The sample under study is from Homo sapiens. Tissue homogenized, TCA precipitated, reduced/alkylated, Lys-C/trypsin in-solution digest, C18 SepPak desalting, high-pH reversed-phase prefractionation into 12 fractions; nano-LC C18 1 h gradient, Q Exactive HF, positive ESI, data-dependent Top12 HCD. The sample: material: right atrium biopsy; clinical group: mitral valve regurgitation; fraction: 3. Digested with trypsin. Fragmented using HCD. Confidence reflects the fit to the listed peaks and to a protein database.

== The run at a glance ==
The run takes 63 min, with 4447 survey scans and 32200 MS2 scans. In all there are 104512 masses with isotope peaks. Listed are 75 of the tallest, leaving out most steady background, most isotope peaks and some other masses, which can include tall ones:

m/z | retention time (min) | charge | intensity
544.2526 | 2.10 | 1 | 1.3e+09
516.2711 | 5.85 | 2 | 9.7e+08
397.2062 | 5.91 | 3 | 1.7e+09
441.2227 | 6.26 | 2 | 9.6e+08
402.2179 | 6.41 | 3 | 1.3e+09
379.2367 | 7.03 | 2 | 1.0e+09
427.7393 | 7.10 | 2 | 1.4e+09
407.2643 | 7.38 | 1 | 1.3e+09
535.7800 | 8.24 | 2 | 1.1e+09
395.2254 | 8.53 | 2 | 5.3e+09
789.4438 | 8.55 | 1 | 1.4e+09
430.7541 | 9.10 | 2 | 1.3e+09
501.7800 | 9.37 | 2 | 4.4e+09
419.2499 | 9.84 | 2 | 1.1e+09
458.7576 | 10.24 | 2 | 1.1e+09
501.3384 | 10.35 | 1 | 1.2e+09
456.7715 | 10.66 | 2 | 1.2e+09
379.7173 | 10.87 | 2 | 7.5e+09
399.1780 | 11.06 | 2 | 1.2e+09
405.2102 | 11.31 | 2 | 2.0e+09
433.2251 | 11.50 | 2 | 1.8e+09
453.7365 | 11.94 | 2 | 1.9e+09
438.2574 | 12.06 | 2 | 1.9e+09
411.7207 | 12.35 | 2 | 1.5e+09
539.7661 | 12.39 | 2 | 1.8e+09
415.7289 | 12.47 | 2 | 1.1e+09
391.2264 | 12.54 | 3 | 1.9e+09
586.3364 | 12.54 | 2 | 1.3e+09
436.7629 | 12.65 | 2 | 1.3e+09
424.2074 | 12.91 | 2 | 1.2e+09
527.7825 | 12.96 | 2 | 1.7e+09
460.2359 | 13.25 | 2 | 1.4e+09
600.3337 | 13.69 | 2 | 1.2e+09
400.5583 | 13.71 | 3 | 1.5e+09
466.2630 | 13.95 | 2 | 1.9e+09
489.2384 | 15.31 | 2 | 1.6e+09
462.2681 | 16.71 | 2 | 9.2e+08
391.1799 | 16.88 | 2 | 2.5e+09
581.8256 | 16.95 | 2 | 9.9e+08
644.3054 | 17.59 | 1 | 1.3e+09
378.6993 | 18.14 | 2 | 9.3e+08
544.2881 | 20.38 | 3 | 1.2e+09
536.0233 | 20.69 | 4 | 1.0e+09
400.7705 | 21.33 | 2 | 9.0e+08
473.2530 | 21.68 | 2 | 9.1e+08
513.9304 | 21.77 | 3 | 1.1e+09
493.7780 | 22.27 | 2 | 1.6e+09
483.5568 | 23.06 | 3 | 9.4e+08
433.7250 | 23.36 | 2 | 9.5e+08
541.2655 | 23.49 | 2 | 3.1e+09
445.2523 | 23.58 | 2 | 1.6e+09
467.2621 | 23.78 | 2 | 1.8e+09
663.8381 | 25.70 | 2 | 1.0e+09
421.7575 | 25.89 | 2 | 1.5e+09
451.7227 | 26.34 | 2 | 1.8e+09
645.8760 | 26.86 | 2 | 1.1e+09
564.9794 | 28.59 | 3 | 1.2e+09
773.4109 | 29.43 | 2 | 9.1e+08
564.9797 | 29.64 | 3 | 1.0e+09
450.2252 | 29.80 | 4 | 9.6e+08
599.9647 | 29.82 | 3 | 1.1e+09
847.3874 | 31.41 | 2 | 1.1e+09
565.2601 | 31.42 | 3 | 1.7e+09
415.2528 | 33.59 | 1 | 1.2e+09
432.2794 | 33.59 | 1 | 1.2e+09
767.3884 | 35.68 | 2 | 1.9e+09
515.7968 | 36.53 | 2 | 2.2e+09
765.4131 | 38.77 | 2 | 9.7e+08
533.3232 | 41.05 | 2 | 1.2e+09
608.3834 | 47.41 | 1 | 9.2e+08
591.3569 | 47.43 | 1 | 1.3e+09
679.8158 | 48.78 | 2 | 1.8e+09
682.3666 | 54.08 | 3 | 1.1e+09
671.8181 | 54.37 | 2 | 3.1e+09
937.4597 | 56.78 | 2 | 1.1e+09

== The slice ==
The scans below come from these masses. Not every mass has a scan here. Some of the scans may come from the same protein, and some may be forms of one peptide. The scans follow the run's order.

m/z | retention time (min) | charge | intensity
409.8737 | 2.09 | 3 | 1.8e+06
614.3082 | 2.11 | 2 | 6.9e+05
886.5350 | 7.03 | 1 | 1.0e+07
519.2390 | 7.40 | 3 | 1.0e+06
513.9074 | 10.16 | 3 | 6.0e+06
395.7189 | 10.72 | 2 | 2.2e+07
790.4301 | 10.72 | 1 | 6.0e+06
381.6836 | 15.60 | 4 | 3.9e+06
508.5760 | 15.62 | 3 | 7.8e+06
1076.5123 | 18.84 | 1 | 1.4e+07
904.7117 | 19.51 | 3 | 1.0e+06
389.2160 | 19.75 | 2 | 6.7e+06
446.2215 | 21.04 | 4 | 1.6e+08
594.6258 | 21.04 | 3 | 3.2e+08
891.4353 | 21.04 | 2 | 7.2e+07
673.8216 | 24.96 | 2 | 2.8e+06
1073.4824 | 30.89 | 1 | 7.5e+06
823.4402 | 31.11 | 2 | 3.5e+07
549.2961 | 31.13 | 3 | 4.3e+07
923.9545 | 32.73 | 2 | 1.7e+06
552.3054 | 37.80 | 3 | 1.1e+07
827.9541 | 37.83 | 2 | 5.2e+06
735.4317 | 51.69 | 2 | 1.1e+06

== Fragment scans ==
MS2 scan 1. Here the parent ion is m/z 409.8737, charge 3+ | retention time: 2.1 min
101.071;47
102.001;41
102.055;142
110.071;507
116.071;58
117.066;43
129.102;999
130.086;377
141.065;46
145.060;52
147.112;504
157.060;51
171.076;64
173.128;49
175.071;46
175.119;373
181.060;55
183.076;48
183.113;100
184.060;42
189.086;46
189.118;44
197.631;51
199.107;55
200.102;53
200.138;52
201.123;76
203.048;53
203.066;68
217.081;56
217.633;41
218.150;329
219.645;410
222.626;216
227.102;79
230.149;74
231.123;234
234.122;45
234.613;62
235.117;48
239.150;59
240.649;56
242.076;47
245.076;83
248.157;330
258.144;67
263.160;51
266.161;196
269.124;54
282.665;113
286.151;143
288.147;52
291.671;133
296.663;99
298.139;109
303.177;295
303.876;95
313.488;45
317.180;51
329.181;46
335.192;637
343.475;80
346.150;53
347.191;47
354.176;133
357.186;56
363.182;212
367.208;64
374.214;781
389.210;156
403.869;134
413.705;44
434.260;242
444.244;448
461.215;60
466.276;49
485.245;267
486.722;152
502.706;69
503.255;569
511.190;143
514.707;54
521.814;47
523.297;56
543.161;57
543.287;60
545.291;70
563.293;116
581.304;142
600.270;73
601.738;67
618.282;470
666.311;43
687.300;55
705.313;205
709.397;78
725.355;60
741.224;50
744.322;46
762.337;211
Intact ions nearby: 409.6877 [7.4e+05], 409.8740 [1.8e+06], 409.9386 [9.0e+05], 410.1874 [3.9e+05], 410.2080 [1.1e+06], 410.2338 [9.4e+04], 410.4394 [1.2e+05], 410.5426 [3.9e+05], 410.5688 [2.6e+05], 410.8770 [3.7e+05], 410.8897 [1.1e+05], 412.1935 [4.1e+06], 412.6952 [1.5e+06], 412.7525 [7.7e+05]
Call: HKTVGSDEAQR
Conf.: 99%
Assigned peaks: immonium Q (101.071), immonium E (102.055), immonium H (110.071), y1 (175.119), int TVG (258.144), b2 (266.161), y2-NH3 (286.151), b6-H2O^2+ (296.663), y2 (303.177), b7-H2O^2+ (354.176), y3-NH3 (357.186), b7^2+ (363.182), b3 (367.208), y3 (374.214), p-H2O^3+ (403.869), b4 (466.276), y4-H2O (485.245), y4 (503.255), b5 (523.297), y5-H2O (600.270), y5 (618.282), y6-H2O (687.300), y6 (705.313), b7 (725.355), y7-H2O (744.322), y7 (762.337)

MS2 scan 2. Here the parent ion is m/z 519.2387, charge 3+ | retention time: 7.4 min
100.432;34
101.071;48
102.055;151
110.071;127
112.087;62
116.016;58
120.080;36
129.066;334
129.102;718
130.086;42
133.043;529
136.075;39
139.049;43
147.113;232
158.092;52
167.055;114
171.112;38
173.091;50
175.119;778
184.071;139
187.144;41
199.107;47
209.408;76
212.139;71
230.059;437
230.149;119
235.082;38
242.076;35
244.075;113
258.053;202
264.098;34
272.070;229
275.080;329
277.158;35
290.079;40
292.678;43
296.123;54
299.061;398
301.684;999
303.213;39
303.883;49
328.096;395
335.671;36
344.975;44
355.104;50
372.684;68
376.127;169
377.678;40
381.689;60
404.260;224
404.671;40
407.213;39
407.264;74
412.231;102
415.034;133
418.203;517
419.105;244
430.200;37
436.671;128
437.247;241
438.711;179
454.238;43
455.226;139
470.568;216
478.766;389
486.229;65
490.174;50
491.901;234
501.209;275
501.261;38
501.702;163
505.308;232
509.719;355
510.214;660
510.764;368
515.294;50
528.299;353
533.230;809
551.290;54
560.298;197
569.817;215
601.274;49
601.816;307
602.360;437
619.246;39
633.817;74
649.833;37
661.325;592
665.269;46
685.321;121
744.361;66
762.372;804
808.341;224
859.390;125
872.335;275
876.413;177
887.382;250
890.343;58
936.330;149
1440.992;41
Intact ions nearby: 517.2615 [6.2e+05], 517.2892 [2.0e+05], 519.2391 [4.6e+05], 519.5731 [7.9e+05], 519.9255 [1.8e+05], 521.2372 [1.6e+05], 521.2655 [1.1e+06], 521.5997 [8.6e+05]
Call: EC(+57.02)M(+15.99)VM(+15.99)RDPTTKR
Conf.: 99%
Assigned peaks: a1 (102.055), immonium R-NH3 (112.087), immonium C(cam) (133.043), y1-NH3 (158.092), y1 (175.119), b2-H2O (272.070), b2 (290.079), y5-H2O^2+ (292.678), y5^2+ (301.684), y2 (303.213), y3 (404.260), b3-H2O (419.105), y7^2+ (437.247), y8-CH4SO^2+ (478.766), y4 (505.308), y8^2+ (510.764), y9-CH4SO^2+ (528.299), y9-H2O^2+ (551.290), y9^2+ (560.298), y10-CH4SO^2+ (601.816), y5 (602.360), y10^2+ (633.817), b7-CH4SO (890.343), b7-H2O (936.330)

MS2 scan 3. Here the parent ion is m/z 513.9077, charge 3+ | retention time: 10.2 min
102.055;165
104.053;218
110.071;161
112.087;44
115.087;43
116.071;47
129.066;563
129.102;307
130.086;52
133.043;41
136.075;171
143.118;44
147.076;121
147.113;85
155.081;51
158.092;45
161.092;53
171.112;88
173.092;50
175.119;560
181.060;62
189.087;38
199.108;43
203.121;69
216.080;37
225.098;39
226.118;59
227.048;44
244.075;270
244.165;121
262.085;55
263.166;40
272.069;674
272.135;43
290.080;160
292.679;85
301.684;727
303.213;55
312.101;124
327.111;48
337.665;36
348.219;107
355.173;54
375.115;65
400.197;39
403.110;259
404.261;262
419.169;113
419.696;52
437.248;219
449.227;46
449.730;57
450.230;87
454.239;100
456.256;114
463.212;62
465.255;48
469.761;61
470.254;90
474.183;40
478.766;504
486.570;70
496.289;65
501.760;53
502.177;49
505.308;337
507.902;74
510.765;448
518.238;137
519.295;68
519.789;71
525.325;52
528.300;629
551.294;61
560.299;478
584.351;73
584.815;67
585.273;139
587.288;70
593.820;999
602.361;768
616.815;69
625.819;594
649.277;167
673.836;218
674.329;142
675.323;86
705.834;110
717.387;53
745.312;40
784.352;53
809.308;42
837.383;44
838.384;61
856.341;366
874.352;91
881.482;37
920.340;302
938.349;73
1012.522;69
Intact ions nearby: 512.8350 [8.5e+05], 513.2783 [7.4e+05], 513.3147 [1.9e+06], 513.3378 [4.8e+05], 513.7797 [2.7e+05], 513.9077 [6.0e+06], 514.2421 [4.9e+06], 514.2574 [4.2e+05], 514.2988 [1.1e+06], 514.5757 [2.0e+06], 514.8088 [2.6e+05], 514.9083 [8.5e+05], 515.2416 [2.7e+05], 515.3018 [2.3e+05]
Relative to scan 2, the neutral mass is about 15.99 Da lighter. Recurring here: that scan's y2, y3, y4, y5, y5^2+, y7^2+, y8^2+ and y9^2+. Moved by the same mass, divided by the ion's charge: that scan's y10^2+ to 625.819.
Call: EC(+57.02)MVM(+15.99)RDPTTKR
Conf.: 99%
Assigned peaks: a1 (102.055), immonium M (104.053), immonium R-NH3 (112.087), immonium C(cam) (133.043), y1-NH3 (158.092), int PT-CO (171.112), y1 (175.119), int PT (199.108), a2 (262.085), b2-H2O (272.069), int RD (272.135), b2 (290.080), y5-H2O^2+ (292.679), y5^2+ (301.684), y2 (303.213), b3-H2O (403.110), y3 (404.261), int M(+15.99)RD (419.169), y7^2+ (437.248), y8-CH4SO^2+ (478.766), y8-H2O^2+ (501.760), b4-H2O (502.177), y4 (505.308), p-H2O^3+ (507.902), y8^2+ (510.765), int VM(+15.99)RD (518.238), y9-CH4SO^2+ (528.300), y9-H2O^2+ (551.294), y9^2+ (560.299), y5-H2O (584.351), y10-CH4SO^2+ (593.820), y5 (602.361), y10-H2O^2+ (616.815), y10^2+ (625.819), y11-CH4SO^2+ (673.836), y11^2+ (705.834), y6 (717.387), b7-CH4SO (874.352), b7-H2O (920.340), b7 (938.349)

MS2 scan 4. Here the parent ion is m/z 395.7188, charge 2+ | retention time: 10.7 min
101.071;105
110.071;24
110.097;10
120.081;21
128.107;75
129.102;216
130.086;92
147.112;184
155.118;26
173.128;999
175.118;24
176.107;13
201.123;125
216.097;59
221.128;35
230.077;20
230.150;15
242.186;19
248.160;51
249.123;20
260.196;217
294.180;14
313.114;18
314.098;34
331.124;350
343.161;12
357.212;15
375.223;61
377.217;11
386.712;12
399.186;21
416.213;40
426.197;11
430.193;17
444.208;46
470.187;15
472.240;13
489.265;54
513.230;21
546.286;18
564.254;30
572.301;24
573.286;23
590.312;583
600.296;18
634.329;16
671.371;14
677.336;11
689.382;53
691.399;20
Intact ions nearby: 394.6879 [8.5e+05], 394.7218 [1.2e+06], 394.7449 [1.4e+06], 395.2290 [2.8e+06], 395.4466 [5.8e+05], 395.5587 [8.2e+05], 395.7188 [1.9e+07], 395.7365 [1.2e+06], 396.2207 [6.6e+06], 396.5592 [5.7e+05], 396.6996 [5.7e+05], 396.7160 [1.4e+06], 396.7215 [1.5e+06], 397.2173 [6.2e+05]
Call: TVTNN(+0.98)LK
Conf.: 98%
Assigned peaks: y1-H2O (129.102), y1-NH3 (130.086), y1 (147.112), a2 (173.128), b2 (201.123), int TN (216.097), int NN(+0.98) (230.077), y2-H2O (242.186), y2 (260.196), int TNN(+0.98)-H2O (313.114), int TNN(+0.98) (331.124), int NN(+0.98)L (343.161), y3-H2O (357.212), y3 (375.223), p-H2O^2+ (386.712), b4-NH3 (399.186), b4 (416.213), int VTNN(+0.98) (430.193), int TNN(+0.98)L (444.208), y4-NH3 (472.240), y4 (489.265), b5-H2O (513.230), y5-H2O (572.301), y5-NH3 (573.286), y5 (590.312), y6-H2O (671.371), y6 (689.382)

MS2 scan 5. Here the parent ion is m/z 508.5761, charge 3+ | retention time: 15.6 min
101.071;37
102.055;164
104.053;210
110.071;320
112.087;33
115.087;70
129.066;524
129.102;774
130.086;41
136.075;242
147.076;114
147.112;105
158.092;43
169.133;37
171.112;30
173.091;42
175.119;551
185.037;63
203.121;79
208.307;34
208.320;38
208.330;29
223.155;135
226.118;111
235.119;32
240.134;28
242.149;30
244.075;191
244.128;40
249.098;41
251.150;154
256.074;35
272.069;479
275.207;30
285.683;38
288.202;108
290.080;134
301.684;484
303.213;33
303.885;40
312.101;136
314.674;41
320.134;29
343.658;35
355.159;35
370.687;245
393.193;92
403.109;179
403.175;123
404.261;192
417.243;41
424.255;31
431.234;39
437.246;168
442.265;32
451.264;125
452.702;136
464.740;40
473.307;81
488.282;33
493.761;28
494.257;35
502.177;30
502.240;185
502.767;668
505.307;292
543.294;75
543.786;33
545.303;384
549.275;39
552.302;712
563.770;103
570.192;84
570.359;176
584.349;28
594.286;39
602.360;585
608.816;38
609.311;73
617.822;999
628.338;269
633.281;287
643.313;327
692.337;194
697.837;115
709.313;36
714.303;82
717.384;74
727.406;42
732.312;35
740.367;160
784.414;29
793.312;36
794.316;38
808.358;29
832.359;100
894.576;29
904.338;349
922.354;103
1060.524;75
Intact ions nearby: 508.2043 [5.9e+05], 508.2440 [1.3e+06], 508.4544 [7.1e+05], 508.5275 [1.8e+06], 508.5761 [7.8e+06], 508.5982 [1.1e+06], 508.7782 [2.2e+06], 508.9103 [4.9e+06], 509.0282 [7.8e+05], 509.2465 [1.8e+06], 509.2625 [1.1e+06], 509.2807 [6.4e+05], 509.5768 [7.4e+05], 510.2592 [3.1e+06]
Against scan 3, this peptide measures about 15.99 Da lighter. Recurring here: scan 3's y1, y2, y3, y4, y5, y5^2+, y6 and y7^2+. Shifted by that mass, divided by the ion's charge: scan 3's b7 to 922.354, y8^2+ to 502.767, y9^2+ to 552.302, y10^2+ to 617.822, y11^2+ to 697.837.
Call: EC(+57.02)MVMRDPTTKR
Conf.: 99%
Assigned peaks: a1 (102.055), immonium M (104.053), immonium R-NH3 (112.087), y1-NH3 (158.092), y1 (175.119), b2-H2O (272.069), b2 (290.080), y5^2+ (301.684), y2 (303.213), b3-H2O (403.109), int MRD (403.175), y3 (404.261), y7^2+ (437.246), y4-NH3 (488.282), y8-H2O^2+ (493.761), y8-NH3^2+ (494.257), b4-H2O (502.177), int VMRD (502.240), y8^2+ (502.767), y4 (505.307), y9-H2O^2+ (543.294), y9-NH3^2+ (543.786), y9^2+ (552.302), y5-H2O (584.349), y5 (602.360), y10-H2O^2+ (608.816), y10-NH3^2+ (609.311), y10^2+ (617.822), y11^2+ (697.837), y6 (717.384), b7-H2O (904.338), b7 (922.354)

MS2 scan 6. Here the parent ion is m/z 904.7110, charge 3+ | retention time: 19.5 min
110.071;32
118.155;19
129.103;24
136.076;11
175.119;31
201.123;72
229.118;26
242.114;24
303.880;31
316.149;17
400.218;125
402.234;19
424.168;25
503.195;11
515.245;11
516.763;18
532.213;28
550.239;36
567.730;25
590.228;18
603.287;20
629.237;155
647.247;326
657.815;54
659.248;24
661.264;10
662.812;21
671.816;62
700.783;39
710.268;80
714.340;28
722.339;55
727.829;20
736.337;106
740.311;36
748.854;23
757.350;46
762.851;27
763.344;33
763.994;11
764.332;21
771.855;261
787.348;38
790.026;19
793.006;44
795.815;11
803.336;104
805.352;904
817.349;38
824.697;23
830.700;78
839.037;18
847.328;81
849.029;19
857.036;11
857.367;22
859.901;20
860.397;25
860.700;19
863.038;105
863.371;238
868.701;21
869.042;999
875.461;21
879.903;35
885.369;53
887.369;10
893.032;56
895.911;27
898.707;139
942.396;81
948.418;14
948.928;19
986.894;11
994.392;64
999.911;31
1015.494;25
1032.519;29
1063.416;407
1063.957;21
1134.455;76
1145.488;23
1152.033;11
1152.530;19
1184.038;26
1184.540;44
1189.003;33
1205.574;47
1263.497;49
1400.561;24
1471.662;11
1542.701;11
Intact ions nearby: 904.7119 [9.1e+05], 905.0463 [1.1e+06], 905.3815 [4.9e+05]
Call: unknown

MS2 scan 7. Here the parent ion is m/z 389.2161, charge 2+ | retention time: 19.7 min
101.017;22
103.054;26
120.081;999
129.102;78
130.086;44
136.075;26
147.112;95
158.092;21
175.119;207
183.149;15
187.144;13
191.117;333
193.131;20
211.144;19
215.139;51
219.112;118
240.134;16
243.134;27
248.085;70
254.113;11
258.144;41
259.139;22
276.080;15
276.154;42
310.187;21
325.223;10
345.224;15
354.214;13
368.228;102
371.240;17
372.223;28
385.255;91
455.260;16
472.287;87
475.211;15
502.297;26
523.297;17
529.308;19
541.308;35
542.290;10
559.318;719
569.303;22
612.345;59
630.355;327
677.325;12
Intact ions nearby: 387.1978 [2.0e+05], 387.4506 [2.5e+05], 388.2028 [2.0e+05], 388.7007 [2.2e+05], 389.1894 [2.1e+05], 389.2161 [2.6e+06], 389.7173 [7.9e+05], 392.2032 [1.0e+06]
Call: FASSPLR
Conf.: 99%
Assigned peaks: immonium F (120.081), y1-NH3 (158.092), y1 (175.119), int PL-CO (183.149), a2 (191.117), int PL (211.144), b2 (219.112), y3-NH3 (368.228), y3 (385.255), y4-NH3 (455.260), y4 (472.287), y5-H2O (541.308), y5-NH3 (542.290), y5 (559.318), y6-H2O (612.345), y6 (630.355)

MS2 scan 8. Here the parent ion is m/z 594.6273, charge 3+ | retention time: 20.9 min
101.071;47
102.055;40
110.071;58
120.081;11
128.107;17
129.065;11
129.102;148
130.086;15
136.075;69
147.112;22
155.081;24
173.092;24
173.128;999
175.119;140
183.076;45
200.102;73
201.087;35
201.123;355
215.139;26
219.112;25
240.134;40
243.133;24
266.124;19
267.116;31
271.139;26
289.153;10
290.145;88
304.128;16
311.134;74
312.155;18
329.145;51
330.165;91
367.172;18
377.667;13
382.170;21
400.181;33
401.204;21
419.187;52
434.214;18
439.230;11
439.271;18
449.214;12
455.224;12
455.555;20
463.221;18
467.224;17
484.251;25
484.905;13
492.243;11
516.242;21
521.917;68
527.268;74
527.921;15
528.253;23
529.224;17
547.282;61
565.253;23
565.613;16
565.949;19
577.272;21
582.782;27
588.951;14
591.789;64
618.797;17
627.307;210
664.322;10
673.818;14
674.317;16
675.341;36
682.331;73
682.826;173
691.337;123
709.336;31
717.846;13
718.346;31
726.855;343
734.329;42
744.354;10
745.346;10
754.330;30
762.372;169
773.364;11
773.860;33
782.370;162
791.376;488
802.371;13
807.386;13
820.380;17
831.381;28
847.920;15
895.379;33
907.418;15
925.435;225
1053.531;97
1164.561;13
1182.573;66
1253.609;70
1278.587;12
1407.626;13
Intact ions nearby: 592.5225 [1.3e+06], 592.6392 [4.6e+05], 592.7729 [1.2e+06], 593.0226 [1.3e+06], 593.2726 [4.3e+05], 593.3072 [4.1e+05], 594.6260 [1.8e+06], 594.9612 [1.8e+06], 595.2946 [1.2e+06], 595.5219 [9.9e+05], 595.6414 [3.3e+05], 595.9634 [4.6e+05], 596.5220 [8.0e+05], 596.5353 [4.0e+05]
Call: SLEAQAEKYSQKEDR
Conf.: 99%
Assigned peaks: immonium Q (101.071), immonium E (102.055), immonium Y (136.075), int EA-CO (173.092), a2 (173.128), y1 (175.119), int EA-H2O (183.076), int AQ (200.102), int EA (201.087), b2 (201.123), int LE-CO (215.139), int LE (243.133), int AQA (271.139), y2 (290.145), int EAQ-H2O (311.134), b3-H2O (312.155), int EAQ (329.145), b3 (330.165), int EAQA (400.181), b4 (401.204), y3 (419.187), y7^2+ (463.221), y12^3+ (484.905), int AEKY (492.243), y8^2+ (527.268), y13^3+ (527.921), y13^3+ isotope (528.253), y4 (547.282), y14^3+ (565.613), y14^3+ isotope (565.949), y9-H2O^2+ (582.782), p-NH3^3+ (588.951), y9^2+ (591.789), y10-NH3^2+ (618.797), y10^2+ (627.307), y5 (675.341), y11-H2O^2+ (682.331), y11-NH3^2+ (682.826), y11^2+ (691.337), y12-H2O^2+ (717.846), y12-NH3^2+ (718.346), y12^2+ (726.855), y6-NH3 (745.346), y6 (762.372), y13-H2O^2+ (782.370), y13^2+ (791.376), y14^2+ (847.920), y7-H2O (907.418), y7 (925.435), y8 (1053.531), y9-H2O (1164.561), y9 (1182.573), y10 (1253.609)

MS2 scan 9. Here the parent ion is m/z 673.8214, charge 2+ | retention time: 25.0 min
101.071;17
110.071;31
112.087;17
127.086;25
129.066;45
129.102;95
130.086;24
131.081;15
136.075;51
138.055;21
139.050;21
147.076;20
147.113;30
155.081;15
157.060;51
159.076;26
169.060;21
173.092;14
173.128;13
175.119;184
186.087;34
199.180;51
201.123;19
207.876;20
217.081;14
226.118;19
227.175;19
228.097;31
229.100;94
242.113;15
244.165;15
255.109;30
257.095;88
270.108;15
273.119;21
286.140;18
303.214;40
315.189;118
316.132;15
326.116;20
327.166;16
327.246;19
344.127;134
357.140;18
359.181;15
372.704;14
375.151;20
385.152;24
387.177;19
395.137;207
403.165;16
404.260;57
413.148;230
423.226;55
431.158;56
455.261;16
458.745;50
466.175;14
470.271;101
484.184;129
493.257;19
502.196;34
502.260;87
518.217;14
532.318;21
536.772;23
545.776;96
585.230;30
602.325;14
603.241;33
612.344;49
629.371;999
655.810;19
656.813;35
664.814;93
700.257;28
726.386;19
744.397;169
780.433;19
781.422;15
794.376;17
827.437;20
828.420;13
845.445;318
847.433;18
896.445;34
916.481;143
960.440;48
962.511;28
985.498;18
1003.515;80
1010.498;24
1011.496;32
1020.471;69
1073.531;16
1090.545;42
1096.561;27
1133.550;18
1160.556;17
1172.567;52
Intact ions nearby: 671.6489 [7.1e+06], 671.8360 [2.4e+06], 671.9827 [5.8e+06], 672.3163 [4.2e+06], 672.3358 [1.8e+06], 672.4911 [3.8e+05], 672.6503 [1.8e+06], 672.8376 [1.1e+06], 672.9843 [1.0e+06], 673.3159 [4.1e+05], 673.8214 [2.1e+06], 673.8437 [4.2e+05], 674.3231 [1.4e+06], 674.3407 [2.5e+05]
Call: C(+39.99)LSSATDPQTKR
Conf.: 75%
Assigned peaks: immonium Q (101.071), immonium R-NH3 (112.087), int SA-CO (131.081), int AT-H2O (155.081), int SA (159.076), int AT (173.092), int LS-CO (173.128), y1 (175.119), int LS (201.123), int TD (217.081), int PQ (226.118), a2 (229.100), b2 (257.095), y2 (303.214), a3 (316.132), b3-H2O (326.116), int PQT (327.166), b3 (344.127), y6^2+ (372.704), int SATD (375.151), a4 (403.165), y3 (404.260), b4-H2O (413.148), y7^2+ (423.226), b4 (431.158), int PQTK (455.261), y8^2+ (458.745), b5-H2O (484.184), y9-H2O^2+ (493.257), b5 (502.196), y9^2+ (502.260), y4 (532.318), y10-H2O^2+ (536.772), y10^2+ (545.776), b6-H2O (585.230), b6 (603.241), y5-NH3 (612.344), y5 (629.371), p-H2O^2+ (664.814), b7-H2O (700.257), y6-H2O (726.386), y6 (744.397), y7-H2O (827.437), y7-NH3 (828.420), y7 (845.445), y8 (916.481), y9-H2O (985.498), y9 (1003.515), y10 (1090.545)

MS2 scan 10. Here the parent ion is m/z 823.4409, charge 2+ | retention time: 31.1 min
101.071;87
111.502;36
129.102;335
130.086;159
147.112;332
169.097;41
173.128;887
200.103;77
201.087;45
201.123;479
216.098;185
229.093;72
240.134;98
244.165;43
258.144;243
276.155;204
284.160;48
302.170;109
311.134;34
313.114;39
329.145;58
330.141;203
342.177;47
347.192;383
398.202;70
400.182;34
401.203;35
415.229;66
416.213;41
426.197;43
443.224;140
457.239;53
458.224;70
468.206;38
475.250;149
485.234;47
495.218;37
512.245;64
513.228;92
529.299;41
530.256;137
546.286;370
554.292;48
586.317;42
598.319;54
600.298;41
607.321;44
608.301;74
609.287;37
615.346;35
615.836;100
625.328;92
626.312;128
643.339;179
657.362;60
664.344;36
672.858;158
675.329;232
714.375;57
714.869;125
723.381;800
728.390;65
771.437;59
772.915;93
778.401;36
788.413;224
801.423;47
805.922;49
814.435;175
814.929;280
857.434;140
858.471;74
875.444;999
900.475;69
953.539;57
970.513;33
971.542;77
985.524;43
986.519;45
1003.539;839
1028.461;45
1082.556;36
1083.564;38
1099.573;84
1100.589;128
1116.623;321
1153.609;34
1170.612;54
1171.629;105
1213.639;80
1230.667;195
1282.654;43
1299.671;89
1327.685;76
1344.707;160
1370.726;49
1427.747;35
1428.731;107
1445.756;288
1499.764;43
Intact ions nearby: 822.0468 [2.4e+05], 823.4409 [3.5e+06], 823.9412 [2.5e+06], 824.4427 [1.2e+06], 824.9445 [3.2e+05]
Relative to scan 4, the neutral mass is about 855.44 Da heavier. The peaks in common include scan 4's b2, b4 and y1. Shifted by that mass: that scan's y3 to 1230.667 (y11 here), y4 to 1344.707 (y12 here), y5 to 1445.756 (y13 here).
Call: TVTNNLKSLEAQAEK
Conf.: 99%
Assigned peaks: immonium Q (101.071), y1-H2O (129.102), y1-NH3 (130.086), y1 (147.112), a2 (173.128), int AQ (200.103), int EA (201.087), b2 (201.123), int TN (216.098), int NN (229.093), y2-H2O (258.144), y2 (276.155), b3-H2O (284.160), b3 (302.170), int EAQ-H2O (311.134), int EAQ (329.145), int TNN (330.141), int NNL (342.177), y3 (347.192), b4-H2O (398.202), int EAQA (400.182), int SLEA (401.203), b4 (416.213), int TNNL (443.224), y4-H2O (457.239), y4-NH3 (458.224), y4 (475.250), b5-H2O (512.245), b5-NH3 (513.228), b5 (530.256), y5 (546.286), b11^2+ (586.317), y11-NH3^2+ (607.321), a6 (615.346), y11^2+ (615.836), b6-H2O (625.328), b6-NH3 (626.312), b6 (643.339), y12-NH3^2+ (664.344), y12^2+ (672.858), y6 (675.329), y13-H2O^2+ (714.375), y13-NH3^2+ (714.869), y13^2+ (723.381), b7 (771.437), y14^2+ (772.915), y7 (788.413), p-H2O^2+ (814.435), p-NH3^2+ (814.929), y8-H2O (857.434), b8 (858.471), y8 (875.444), b9-H2O (953.539), b9 (971.542), y9-H2O (985.524), y9-NH3 (986.519), y9 (1003.539), b10-NH3 (1083.564), b10 (1100.589), y10 (1116.623), b11-H2O (1153.609), b11 (1171.629), y11-NH3 (1213.639), y11 (1230.667), b12-NH3 (1282.654), y12-NH3 (1327.685), y12 (1344.707), b13 (1370.726), y13-H2O (1427.747), y13-NH3 (1428.731), y13 (1445.756), b14 (1499.764)

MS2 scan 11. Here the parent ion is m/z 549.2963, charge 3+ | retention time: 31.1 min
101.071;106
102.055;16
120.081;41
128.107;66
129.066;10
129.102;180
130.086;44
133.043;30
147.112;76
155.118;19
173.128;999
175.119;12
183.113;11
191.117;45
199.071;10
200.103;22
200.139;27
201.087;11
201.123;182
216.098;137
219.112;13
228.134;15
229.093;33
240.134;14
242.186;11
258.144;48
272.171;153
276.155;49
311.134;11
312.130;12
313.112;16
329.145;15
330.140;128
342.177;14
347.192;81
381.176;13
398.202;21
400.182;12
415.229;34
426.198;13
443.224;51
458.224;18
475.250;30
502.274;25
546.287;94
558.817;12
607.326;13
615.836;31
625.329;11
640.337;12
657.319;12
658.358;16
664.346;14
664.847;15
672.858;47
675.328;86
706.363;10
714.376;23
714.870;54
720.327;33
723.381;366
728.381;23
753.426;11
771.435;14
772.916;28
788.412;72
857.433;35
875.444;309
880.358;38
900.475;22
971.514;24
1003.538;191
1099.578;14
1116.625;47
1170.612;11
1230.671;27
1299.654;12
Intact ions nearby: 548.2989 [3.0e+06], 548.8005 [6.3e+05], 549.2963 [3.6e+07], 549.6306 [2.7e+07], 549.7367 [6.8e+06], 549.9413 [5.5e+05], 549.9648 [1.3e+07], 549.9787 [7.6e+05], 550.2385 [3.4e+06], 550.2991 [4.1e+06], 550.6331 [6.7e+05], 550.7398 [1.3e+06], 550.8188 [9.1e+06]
The same neutral mass as scan 10, in a different charge state and at about the same time. Shared peaks include that scan's y8, y9, y10, y11, y11^2+, y12^2+, y13^2+ and y14^2+.
Call: TVTNNLKSLEAQAEK
Conf.: 99%
Assigned peaks: immonium Q (101.071), immonium E (102.055), y1-H2O (129.102), y1-NH3 (130.086), y1 (147.112), a2 (173.128), b2-H2O (183.113), int AQ (200.103), int NL-CO (200.139), int EA (201.087), b2 (201.123), int TN (216.098), int NL (228.134), int NN (229.093), int LK (242.186), y2-H2O (258.144), y2 (276.155), int EAQ-H2O (311.134), int TNN-H2O (312.130), int EAQ (329.145), int TNN (330.140), int NNL (342.177), y3 (347.192), b4-H2O (398.202), int EAQA (400.182), int TNNL (443.224), y4-NH3 (458.224), y4 (475.250), y9^2+ (502.274), y5 (546.287), y10^2+ (558.817), y11-NH3^2+ (607.326), y11^2+ (615.836), b6-H2O (625.329), y6-H2O (657.319), y12-NH3^2+ (664.346), y12-NH3^2+ isotope (664.847), y12^2+ (672.858), y6 (675.328), y13-H2O^2+ (714.376), y13-NH3^2+ (714.870), y13^2+ (723.381), b7-H2O (753.426), b7 (771.435), y14^2+ (772.916), y7 (788.412), y8-H2O (857.433), y8 (875.444), y9 (1003.538), y10 (1116.625), y11 (1230.671)

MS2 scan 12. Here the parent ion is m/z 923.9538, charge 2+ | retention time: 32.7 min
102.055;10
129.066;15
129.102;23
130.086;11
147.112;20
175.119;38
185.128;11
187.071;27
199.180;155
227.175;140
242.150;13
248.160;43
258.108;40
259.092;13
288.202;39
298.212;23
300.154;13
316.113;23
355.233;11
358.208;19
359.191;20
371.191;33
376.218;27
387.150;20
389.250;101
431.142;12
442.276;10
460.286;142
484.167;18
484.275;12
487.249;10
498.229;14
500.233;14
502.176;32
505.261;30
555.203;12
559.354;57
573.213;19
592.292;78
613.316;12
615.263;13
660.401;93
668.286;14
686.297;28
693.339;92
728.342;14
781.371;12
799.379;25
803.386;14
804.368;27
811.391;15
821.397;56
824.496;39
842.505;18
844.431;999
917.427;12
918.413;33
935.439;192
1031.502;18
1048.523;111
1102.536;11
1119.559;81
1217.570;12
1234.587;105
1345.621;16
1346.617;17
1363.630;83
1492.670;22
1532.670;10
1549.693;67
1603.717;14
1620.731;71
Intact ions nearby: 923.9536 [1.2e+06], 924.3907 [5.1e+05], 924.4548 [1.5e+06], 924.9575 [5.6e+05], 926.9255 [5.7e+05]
Call: LLAGEEDALNQTSEQTK
Conf.: 99%
Assigned peaks: immonium E (102.055), int AG (129.066), y1-H2O (129.102), y1-NH3 (130.086), y1 (147.112), int LA (185.128), int GE (187.071), a2 (199.180), b2 (227.175), int LAG (242.150), y2 (248.160), int EQ (258.108), int EE (259.092), b3 (298.212), int DAL (300.154), int GEE (316.113), b4 (355.233), y3-H2O (358.208), y3-NH3 (359.191), int LAGE (371.191), y3 (376.218), int AGEE (387.150), int GEED (431.142), b5 (484.275), y4-H2O (487.249), y4 (505.261), y5 (592.292), b6 (613.316), y6 (693.339), b7 (728.342), b8-H2O (781.371), b8 (799.379), y7-H2O (803.386), y7-NH3 (804.368), y7 (821.397), y8-H2O (917.427), y8-NH3 (918.413), y8 (935.439), y9-NH3 (1031.502), y9 (1048.523), y10-NH3 (1102.536), y10 (1119.559), y11-NH3 (1217.570), y11 (1234.587), y12-H2O (1345.621), y12-H2O isotope (1346.617), y12 (1363.630), y13 (1492.670), y14-NH3 (1532.670), y14 (1549.693), y15-NH3 (1603.717), y15 (1620.731)

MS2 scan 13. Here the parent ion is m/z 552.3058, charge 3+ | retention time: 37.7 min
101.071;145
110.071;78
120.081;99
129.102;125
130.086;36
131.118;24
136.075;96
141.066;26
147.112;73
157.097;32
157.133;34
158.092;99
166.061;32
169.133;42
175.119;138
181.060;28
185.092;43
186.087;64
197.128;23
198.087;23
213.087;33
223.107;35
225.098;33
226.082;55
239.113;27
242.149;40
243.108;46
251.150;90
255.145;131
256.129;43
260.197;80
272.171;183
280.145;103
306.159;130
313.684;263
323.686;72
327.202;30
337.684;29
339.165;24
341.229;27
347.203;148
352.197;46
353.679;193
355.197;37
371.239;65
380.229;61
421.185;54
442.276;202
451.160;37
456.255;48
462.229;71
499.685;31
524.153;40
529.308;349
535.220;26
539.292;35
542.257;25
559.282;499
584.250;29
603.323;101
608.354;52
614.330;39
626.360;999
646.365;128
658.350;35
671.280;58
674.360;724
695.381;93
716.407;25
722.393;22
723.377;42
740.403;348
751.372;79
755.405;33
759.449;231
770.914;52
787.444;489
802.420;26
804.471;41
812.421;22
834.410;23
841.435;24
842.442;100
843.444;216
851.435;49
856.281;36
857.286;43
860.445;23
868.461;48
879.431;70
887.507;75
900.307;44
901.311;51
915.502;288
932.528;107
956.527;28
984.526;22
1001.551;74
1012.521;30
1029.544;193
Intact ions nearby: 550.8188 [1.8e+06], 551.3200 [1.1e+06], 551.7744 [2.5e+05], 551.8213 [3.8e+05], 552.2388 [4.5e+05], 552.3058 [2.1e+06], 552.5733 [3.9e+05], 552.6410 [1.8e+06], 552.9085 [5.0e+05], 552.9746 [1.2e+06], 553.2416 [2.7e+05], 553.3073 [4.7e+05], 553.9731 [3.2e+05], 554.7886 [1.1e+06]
Call: ALRDFALQNPSAVPR
Conf.: 99%
Assigned peaks: immonium Q (101.071), immonium F (120.081), int PS-CO (157.097), a2 (157.133), y1-NH3 (158.092), int VP-CO (169.133), y1 (175.119), int PS (185.092), int VP (197.128), int LQ (242.149), int QN (243.108), y2-NH3 (255.145), int PSA (256.129), y2 (272.171), y6^2+ (313.684), b6^2+ (337.684), b3 (341.229), int PSAV (355.197), y3 (371.239), y4 (442.276), b4 (456.255), y5 (529.308), b5 (603.323), y6-H2O (608.354), y6 (626.360), a6 (646.365), b6 (674.360), y7-H2O (722.393), y7-NH3 (723.377), y7 (740.403), a7 (759.449), b7 (787.444), y8-NH3 (851.435), y8 (868.461), a8 (887.507), b8 (915.502), a9 (1001.551), b9-NH3 (1012.521), b9 (1029.544)

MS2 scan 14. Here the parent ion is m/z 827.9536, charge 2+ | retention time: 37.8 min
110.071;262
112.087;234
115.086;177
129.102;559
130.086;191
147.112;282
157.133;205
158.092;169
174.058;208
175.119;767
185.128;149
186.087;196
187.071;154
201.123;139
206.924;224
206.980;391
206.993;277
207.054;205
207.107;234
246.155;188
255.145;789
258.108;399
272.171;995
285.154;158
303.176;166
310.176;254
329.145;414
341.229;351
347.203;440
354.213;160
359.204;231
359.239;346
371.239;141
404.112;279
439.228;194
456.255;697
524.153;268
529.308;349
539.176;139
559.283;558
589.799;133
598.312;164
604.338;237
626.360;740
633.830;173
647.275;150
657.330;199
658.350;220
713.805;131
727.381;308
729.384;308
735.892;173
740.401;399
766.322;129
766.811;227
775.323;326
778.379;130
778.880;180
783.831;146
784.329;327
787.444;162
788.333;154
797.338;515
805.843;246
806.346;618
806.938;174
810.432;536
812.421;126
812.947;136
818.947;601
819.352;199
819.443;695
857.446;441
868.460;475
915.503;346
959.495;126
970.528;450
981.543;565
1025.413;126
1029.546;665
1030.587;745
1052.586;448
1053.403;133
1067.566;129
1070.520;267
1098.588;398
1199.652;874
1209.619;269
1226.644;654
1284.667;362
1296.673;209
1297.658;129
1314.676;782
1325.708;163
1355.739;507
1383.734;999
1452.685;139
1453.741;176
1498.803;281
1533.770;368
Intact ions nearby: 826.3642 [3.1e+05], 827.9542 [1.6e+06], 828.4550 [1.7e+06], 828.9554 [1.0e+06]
The same neutral mass as scan 13, at another charge and at about the same time. The peaks in common include scan 13's b9, y1, y2, y3, y5, y6, y7 and y8.
Call: ALRDFALQNPSAVPR
Conf.: 99%
Assigned peaks: immonium R-NH3 (112.087), a2 (157.133), y1-NH3 (158.092), y1 (175.119), b2 (185.128), y2-NH3 (255.145), y2 (272.171), b3 (341.229), y3-NH3 (354.213), y3 (371.239), b4-NH3 (439.228), b4 (456.255), y5 (529.308), b11-H2O^2+ (598.312), y6 (626.360), b12-H2O^2+ (633.830), b6-NH3 (657.330), y13-NH3^2+ (727.381), y13^2+ (735.892), y7 (740.401), b7 (787.444), p-H2O^2+ (818.947), p-NH3^2+ (819.443), y8 (868.460), b8 (915.503), y9 (981.543), b9 (1029.546), y10 (1052.586), y11 (1199.652), b12 (1284.667), y12-H2O (1296.673), y12-NH3 (1297.658), y12 (1314.676), a13 (1355.739), b13 (1383.734), y13-NH3 (1453.741)

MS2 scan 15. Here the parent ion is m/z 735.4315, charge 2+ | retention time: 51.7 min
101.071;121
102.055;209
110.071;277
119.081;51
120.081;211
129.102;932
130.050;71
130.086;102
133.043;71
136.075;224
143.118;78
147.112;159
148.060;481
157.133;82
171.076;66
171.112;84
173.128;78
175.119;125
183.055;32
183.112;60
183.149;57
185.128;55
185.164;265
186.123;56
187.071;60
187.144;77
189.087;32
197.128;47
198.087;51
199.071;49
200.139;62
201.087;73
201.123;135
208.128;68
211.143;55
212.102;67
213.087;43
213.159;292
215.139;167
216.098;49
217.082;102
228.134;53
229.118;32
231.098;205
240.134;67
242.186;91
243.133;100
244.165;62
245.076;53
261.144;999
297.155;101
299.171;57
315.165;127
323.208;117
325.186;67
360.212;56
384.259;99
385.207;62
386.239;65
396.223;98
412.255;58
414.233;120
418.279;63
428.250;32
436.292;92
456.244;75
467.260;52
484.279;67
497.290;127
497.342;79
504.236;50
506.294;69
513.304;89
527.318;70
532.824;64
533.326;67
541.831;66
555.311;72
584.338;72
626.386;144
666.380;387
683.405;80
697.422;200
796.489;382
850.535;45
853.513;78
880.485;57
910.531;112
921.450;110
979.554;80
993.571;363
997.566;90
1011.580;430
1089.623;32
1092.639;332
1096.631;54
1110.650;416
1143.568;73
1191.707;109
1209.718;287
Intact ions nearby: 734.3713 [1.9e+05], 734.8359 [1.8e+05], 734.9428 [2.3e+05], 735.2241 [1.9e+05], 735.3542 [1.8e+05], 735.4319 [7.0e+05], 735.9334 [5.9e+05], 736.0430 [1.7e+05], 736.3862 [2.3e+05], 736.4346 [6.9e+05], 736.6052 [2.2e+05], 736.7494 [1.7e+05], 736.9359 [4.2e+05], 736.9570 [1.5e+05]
Call: IKAALEAVGGTVVLE
Conf.: 99%
Assigned peaks: immonium E (102.055), y1-H2O (130.050), y1 (148.060), int GGT-H2O (198.087), int GGT (216.098), int AVG (228.134), b2 (242.186), y2-H2O (243.133), y2 (261.144), int VGGT (315.165), y3 (360.212), b4 (384.259), int AALE (385.207), b11-H2O^2+ (497.290), b5 (497.342), b11^2+ (506.294), b6 (626.386), b7 (697.422), b8 (796.489), b9 (853.513), b10 (910.531), b11-H2O (993.571), b11 (1011.580), b12-H2O (1092.639), b12 (1110.650), b13-H2O (1191.707), b13 (1209.718)

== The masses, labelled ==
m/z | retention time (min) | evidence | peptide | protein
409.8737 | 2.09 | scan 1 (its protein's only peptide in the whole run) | HKTVGSDEAQR | SDHAF3 (rests on one peptide)
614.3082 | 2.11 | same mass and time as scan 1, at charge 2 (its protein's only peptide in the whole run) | HKTVGSDEAQR | SDHAF3 (rests on one peptide)
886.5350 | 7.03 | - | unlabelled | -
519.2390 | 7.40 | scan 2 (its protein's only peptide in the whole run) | EC(+57.02)M(+15.99)VM(+15.99)RDPTTKR | MSI2 (rests on one peptide)
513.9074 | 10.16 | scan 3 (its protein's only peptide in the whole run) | EC(+57.02)MVM(+15.99)RDPTTKR | MSI2 (rests on one peptide)
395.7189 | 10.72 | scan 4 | TVTNN(+0.98)LK | TPM1
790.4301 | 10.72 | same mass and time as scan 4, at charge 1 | TVTNN(+0.98)LK | TPM1
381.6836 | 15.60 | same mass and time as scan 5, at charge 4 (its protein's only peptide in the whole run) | EC(+57.02)MVMRDPTTKR | MSI2 (rests on one peptide)
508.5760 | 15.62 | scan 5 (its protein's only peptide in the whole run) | EC(+57.02)MVMRDPTTKR | MSI2 (rests on one peptide)
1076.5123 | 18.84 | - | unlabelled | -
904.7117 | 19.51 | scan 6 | unlabelled | -
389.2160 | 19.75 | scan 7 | FASSPLR | SEC31A
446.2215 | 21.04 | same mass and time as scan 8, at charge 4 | SLEAQAEKYSQKEDR | TPM1
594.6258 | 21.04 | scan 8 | SLEAQAEKYSQKEDR | TPM1
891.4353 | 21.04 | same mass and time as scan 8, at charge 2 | SLEAQAEKYSQKEDR | TPM1
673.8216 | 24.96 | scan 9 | C(+39.99)LSSATDPQTKR (uncertain) | SEC31A, if the peptide is right
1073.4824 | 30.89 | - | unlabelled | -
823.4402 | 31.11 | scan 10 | TVTNNLKSLEAQAEK | TPM1
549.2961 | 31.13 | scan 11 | TVTNNLKSLEAQAEK | TPM1
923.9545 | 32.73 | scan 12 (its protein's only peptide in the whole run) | LLAGEEDALNQTSEQTK | RSC1A1 (rests on one peptide)
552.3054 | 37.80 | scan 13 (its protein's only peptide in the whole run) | ALRDFALQNPSAVPR | IGFALS (rests on one peptide)
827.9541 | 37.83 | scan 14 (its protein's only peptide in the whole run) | ALRDFALQNPSAVPR | IGFALS (rests on one peptide)
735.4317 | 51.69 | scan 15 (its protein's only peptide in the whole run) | IKAALEAVGGTVVLE | MRPL12 (rests on one peptide)

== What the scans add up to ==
- Scans 4, 8, 10 and 11: 3 peptides of Tropomyosin alpha-1 chain (TPM1, P09493). These scans cover residues 199-220 of its 284 residues.